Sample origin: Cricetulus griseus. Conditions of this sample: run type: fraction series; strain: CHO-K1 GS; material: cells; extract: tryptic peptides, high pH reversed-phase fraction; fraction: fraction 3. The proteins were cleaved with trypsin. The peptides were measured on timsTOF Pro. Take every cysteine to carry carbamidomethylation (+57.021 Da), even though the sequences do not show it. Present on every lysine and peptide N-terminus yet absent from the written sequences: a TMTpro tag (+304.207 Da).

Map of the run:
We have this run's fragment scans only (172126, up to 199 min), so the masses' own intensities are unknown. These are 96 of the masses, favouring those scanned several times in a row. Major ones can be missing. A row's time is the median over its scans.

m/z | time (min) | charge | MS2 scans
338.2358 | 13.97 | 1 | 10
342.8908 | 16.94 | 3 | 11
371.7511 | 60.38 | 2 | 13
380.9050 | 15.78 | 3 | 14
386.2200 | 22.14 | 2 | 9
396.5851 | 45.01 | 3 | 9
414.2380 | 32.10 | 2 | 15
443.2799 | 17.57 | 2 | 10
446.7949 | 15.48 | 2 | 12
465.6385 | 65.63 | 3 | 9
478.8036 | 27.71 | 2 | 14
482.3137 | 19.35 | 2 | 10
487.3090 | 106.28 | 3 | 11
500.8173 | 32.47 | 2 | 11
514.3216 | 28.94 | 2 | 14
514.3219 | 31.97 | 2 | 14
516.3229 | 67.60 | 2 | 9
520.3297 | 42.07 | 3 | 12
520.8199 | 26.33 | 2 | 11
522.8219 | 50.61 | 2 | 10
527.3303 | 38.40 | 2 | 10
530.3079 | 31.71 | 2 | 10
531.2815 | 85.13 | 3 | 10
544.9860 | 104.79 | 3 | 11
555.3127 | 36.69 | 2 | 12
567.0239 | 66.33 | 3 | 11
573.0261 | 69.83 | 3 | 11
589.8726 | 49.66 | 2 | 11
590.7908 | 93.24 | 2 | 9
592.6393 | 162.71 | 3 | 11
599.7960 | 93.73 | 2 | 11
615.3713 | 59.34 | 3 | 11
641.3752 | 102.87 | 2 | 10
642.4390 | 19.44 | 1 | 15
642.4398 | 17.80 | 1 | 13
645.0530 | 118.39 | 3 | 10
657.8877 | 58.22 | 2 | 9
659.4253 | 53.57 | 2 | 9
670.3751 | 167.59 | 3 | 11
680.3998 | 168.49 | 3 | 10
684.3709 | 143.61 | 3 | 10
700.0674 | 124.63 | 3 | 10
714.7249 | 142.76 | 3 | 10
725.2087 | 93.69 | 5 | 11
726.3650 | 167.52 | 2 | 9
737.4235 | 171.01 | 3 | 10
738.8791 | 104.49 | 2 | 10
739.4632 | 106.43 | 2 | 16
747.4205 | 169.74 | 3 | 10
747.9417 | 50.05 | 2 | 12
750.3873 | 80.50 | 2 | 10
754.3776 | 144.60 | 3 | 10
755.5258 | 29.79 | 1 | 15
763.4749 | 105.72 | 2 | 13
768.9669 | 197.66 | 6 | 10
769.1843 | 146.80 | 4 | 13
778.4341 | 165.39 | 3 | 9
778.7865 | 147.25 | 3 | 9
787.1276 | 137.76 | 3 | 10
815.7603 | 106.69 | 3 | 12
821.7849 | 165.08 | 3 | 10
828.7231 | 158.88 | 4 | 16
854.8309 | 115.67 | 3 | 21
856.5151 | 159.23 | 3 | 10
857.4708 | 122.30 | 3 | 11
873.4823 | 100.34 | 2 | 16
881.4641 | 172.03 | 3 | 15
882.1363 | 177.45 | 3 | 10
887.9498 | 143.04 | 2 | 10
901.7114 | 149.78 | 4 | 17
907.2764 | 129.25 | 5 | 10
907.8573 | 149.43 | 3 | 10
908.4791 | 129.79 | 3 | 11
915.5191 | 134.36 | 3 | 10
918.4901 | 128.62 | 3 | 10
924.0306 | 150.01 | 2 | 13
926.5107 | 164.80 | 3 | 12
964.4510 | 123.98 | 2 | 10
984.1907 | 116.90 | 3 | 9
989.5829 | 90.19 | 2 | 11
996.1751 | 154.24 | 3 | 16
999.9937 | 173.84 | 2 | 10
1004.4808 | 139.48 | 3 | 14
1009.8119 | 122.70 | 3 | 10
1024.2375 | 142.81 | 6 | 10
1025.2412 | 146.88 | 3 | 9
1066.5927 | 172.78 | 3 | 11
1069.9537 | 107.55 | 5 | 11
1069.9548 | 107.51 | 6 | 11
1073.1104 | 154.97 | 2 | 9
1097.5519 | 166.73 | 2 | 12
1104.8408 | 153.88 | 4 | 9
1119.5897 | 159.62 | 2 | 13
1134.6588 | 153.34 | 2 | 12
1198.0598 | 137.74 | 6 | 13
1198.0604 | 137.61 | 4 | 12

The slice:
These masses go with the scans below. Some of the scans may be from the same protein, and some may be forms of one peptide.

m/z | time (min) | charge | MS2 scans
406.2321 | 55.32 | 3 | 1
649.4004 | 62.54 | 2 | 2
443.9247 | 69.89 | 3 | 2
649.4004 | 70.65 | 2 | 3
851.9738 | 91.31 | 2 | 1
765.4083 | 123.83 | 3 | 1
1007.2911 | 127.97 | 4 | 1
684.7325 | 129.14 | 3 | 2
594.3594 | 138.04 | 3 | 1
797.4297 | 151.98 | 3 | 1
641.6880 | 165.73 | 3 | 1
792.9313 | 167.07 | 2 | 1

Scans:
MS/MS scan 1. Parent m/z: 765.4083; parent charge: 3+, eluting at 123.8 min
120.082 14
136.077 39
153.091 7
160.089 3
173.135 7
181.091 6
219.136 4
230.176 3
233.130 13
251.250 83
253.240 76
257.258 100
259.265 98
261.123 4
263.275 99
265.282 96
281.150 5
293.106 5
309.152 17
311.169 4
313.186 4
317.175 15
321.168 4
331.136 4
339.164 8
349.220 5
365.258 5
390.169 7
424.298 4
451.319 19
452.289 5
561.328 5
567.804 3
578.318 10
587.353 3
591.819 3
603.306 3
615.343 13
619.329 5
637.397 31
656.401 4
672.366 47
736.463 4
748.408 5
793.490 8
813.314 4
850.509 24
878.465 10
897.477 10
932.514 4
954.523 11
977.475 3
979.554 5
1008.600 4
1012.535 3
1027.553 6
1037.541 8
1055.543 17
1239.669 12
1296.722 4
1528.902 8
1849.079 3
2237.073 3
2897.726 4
Peptide matches:
1) FYGPQGTPYEGGVWK	confident
Protein: Ubiquitin-conjugating enzyme E2 H (Ube2h, A0A8C2MWL1)
Annotation:
120.082 → F immonium
136.077 → Y immonium
451.319 → y1
452.289 → b1
587.353 → a2
615.343 → b2
637.397 → y2
672.366 → b3
736.463 → y3
793.490 → y4
850.509 → y5
897.477 → b5
979.554 → y6
1027.553 → a7
1037.541 → b7-H2O
1055.543 → b7
1239.669 → y8

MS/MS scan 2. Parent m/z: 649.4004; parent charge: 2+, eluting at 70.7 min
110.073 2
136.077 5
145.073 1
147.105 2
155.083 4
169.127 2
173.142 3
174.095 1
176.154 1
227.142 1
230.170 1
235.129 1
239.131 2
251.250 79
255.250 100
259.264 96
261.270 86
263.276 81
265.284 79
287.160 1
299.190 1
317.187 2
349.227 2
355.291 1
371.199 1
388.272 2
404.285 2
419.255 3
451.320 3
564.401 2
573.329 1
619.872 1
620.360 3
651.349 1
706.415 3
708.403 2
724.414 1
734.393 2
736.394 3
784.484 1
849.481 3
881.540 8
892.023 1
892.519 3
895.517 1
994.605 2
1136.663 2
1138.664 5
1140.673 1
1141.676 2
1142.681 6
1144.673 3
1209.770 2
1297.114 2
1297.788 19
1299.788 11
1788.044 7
Peptide matches:
1) VSEAGVK	possible
Protein: Trans-acting transcription factor 5 (Sp5, A0A8C2LRW7), if the peptide is right
Annotation:
404.285 → b1
451.320 → y1
620.360 → b3

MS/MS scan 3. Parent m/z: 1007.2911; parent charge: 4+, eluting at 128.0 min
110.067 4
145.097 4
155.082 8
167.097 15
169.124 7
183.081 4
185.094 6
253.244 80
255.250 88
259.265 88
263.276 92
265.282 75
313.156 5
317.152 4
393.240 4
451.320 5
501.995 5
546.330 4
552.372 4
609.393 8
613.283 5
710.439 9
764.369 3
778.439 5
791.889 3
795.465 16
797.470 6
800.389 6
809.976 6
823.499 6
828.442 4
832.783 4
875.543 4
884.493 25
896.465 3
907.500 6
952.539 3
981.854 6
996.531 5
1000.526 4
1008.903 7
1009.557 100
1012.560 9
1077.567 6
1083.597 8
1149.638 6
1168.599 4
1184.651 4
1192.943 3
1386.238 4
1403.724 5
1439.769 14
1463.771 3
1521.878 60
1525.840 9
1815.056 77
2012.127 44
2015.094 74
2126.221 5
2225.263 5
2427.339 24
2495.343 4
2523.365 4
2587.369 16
Peptide matches:
1) QLIEWDKPPVPVDTAECPSATAQSSTGTK	confident
Protein: E3 ubiquitin-protein ligase SH3RF1 (Sh3rf1, G3H3C2)
Annotation:
451.320 → y1
552.372 → y2
609.393 → y3
613.283 → int. PVDTAE
710.439 → y4
791.889 → y13-NH3++
797.470 → y5
800.389 → y13++
809.976 → b8++
884.493 → y6
1012.560 → y7
1083.597 → y8
1149.638 → b15++
1184.651 → y9
1386.238 → b19++
1439.769 → y12
1463.771 → b21-NH3++
1521.878 → b7
1815.056 → b10
2126.221 → b13
2427.339 → b16
2587.369 → b17

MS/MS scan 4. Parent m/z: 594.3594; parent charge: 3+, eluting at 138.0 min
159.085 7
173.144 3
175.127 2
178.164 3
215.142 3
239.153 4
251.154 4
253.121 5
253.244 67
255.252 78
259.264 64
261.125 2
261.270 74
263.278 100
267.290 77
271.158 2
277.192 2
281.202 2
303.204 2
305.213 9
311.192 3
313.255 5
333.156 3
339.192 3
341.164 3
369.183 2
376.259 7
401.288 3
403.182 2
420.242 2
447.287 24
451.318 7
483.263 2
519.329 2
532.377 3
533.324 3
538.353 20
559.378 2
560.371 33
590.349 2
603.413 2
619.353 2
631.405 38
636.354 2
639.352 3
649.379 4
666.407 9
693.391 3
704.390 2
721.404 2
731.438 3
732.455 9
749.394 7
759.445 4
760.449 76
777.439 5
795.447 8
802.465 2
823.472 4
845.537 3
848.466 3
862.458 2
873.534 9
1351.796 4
Peptide matches:
1) AAIAELLEQSK	confident
Protein: Proteasome activator complex subunit 4 (Psme4, A0A9J7F085)
Annotation:
305.213 → tag ion
447.287 → b2
451.318 → y1
532.377 → a3
538.353 → y2
560.371 → b3
603.413 → a4
631.405 → b4
649.379 → y3-NH3
666.407 → y3
732.455 → a5
760.449 → b5
777.439 → y4-H2O
795.447 → y4
845.537 → a6
873.534 → b6

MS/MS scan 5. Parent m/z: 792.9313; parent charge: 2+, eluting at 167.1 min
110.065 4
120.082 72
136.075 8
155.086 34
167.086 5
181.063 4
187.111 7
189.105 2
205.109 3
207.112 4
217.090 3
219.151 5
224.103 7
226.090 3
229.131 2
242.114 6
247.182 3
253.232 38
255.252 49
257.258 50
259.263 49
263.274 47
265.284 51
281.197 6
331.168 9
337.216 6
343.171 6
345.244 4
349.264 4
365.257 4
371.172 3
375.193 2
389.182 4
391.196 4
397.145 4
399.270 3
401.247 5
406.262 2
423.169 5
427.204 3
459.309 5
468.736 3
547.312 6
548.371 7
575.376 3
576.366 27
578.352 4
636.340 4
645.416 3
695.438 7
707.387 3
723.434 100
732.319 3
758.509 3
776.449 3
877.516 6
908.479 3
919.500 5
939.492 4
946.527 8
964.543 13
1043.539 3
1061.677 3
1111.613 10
Peptide matches:
1) TGLFPGSFVENI	confident
Protein: E3 ubiquitin-protein ligase SH3RF1 (Sh3rf1, G3H3C2)
Annotation:
120.082 → F immonium
224.103 → int. PGS-H2O
242.114 → int. PGS
375.193 → y3
389.182 → int. FPGS
391.196 → int. GSFV
406.262 → b1
548.371 → a3
576.366 → b3
695.438 → a4
723.434 → b4
877.516 → b6
946.527 → b7-H2O
964.543 → b7
1111.613 → b8

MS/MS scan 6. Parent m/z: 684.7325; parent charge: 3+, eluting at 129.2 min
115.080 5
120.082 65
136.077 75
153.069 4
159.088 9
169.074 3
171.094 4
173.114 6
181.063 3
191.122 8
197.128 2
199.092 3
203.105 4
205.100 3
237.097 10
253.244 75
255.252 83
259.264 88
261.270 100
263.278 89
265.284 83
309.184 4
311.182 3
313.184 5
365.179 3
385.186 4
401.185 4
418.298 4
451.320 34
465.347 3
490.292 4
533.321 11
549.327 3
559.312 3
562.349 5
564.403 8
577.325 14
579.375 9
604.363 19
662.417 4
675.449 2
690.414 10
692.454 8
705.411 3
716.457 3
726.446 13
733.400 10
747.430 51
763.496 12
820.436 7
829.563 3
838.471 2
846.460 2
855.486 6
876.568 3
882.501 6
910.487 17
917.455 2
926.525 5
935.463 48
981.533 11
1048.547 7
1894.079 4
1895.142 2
Peptide matches:
1) LDAESDLQLAQIK	confident
Protein: Proteasome activator complex subunit 4 (Psme4, A0A9J7F085)
Annotation:
418.298 → b1
451.320 → y1
533.321 → b2
564.403 → y2
604.363 → b3
692.454 → y3
705.411 → a4
733.400 → b4
763.496 → y4
820.436 → b5
917.455 → b6-H2O
935.463 → b6
1048.547 → b7
Likely also present: GQSLGYAFAEFQK (3+, m/z 685.37): b2 490.292, b3 577.325, y2 579.375, b4 690.414, y3 726.446, b5 747.430, y4 855.486, y5 926.525, b7 981.533

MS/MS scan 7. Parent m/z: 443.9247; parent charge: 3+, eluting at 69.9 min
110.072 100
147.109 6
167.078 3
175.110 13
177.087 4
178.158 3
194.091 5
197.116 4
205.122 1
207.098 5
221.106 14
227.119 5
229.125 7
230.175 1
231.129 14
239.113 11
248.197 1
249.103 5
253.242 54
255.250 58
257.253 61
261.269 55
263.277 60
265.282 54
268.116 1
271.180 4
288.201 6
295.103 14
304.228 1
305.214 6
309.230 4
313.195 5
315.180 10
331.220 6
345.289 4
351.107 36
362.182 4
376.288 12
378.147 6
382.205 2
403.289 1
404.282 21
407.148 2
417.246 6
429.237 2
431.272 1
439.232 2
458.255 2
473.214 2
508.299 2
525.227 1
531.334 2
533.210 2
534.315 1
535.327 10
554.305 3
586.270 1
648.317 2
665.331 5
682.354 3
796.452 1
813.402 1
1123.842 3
Peptide matches:
1) VMLQHELR	confident
Protein: Proteasome activator complex subunit 4 (Psme4, A0A9J7F085)
Annotation:
110.072 → H immonium
271.180 → y2-NH3
288.201 → y2
305.214 → tag ion
376.288 → a1
404.282 → b1
417.246 → y3
535.327 → b2
554.305 → y4
665.331 → y5-NH3
682.354 → y5

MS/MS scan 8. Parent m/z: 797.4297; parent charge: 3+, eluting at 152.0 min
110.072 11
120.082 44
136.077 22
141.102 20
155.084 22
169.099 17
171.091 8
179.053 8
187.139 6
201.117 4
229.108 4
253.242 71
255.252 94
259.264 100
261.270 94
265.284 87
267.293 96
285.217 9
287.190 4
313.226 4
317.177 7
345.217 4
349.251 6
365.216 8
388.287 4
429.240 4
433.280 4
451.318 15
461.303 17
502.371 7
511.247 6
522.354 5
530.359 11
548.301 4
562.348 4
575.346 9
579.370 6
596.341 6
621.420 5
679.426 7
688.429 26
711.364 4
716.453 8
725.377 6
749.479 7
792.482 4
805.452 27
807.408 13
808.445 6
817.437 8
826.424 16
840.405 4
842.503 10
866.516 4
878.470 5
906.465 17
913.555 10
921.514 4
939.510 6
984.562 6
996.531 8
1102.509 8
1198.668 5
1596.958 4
Peptide matches:
1) QYETIGLDFTIPKPC	possible
Protein: Proteasome activator complex subunit 4 (Psme4, A0A9J7F085), if the peptide is right
Annotation:
120.082 → F immonium
136.077 → Y immonium
596.341 → b2
725.377 → b3
805.452 → y4
826.424 → b4
939.510 → b5
996.531 → b6

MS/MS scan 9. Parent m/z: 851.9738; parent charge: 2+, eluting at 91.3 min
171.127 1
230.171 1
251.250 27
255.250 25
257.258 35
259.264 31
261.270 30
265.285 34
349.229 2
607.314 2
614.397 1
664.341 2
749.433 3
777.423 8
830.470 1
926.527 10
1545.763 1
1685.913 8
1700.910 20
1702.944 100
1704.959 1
Peptide matches: no confident match

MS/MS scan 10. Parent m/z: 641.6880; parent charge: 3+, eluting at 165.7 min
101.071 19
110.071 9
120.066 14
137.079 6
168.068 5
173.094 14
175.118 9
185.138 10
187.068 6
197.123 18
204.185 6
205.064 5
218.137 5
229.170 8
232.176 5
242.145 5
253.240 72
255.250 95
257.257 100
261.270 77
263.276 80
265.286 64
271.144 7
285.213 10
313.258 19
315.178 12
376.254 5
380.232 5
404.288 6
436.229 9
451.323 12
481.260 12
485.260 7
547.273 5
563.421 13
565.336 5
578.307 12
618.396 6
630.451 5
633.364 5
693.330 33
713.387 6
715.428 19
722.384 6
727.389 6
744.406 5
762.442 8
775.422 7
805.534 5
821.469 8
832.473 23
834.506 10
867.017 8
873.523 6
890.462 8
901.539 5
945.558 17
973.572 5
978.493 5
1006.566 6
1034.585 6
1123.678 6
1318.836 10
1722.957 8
Peptide matches:
1) ASDDLTALAQIMTIR	probable
Protein: Cell division cycle 7-related protein kinase (Cdc7, G3I0Y8)
Annotation:
101.071 → Q immonium
175.118 → y1
376.254 → b1
578.307 → b3
633.364 → y5
693.330 → b4
722.384 → y13-NH3++
744.406 → y6-NH3
832.473 → y7
945.558 → y8
978.493 → b7

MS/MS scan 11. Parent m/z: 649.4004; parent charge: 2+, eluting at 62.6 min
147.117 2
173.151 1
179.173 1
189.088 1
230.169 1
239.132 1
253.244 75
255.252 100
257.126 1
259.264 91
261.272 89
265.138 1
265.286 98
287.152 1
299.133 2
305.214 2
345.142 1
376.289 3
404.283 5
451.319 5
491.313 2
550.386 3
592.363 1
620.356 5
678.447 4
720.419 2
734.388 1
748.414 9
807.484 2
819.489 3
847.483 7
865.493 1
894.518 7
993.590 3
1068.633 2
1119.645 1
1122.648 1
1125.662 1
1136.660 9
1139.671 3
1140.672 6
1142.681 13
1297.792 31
Peptide matches:
1) VSEAGVK	probable
Protein: Trans-acting transcription factor 5 (Sp5, A0A8C2LRW7)
Annotation:
305.214 → tag ion
376.289 → a1
404.283 → b1
451.319 → y1
491.313 → b2
550.386 → y2
592.363 → a3
620.356 → b3
678.447 → y4
720.419 → a5
748.414 → b5
807.484 → y5
819.489 → a6
847.483 → b6
894.518 → y6
1297.792 → parent

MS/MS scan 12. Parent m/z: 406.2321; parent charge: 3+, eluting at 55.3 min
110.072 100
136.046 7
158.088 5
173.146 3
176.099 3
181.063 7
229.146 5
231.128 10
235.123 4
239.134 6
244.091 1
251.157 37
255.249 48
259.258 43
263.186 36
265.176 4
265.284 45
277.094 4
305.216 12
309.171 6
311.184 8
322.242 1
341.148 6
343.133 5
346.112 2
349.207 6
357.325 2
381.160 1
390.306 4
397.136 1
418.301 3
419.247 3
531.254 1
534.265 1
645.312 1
Peptide matches:
1) IHQDMIR	probable
Protein: Proteasome activator complex subunit 4 (Psme4, A0A9J7F085)
Annotation:
110.072 → H immonium
305.216 → tag ion
390.306 → a1
418.301 → b1
419.247 → y3
534.265 → y4
645.312 → y5-NH3

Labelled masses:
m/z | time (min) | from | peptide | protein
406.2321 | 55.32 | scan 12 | IHQDMIR | Psme4
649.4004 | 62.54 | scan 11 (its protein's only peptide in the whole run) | VSEAGVK | Sp5 (rests on one peptide)
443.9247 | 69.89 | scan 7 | VMLQHELR | Psme4
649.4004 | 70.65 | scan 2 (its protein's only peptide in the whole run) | VSEAGVK (only a guess) | Sp5, if the peptide is right (rests on one peptide)
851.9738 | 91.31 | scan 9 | not assigned | -
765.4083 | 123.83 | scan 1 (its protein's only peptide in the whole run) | FYGPQGTPYEGGVWK | Ube2h (rests on one peptide)
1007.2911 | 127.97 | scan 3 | QLIEWDKPPVPVDTAECPSATAQSSTGTK | Sh3rf1
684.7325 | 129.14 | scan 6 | LDAESDLQLAQIK | Psme4
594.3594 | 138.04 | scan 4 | AAIAELLEQSK | Psme4
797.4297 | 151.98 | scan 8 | QYETIGLDFTIPKPC (uncertain) | Psme4, if the peptide is right
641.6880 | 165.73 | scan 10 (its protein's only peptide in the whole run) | ASDDLTALAQIMTIR | Cdc7 (rests on one peptide)
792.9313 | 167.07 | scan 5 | TGLFPGSFVENI | Sh3rf1

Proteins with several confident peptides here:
- Scans 3 and 5: 2 peptides of E3 ubiquitin-protein ligase SH3RF1 (Sh3rf1, G3H3C2). These scans cover residues 262-290 and 874-885 of its 885 residues.
- Scans 4, 6, 7 and 12: 4 peptides of Proteasome activator complex subunit 4 (Psme4, A0A9J7F085). These scans cover residues 44-56, 966-973, 985-991 and 1123-1133 of its 1865 residues. Scan 8 may belong here too.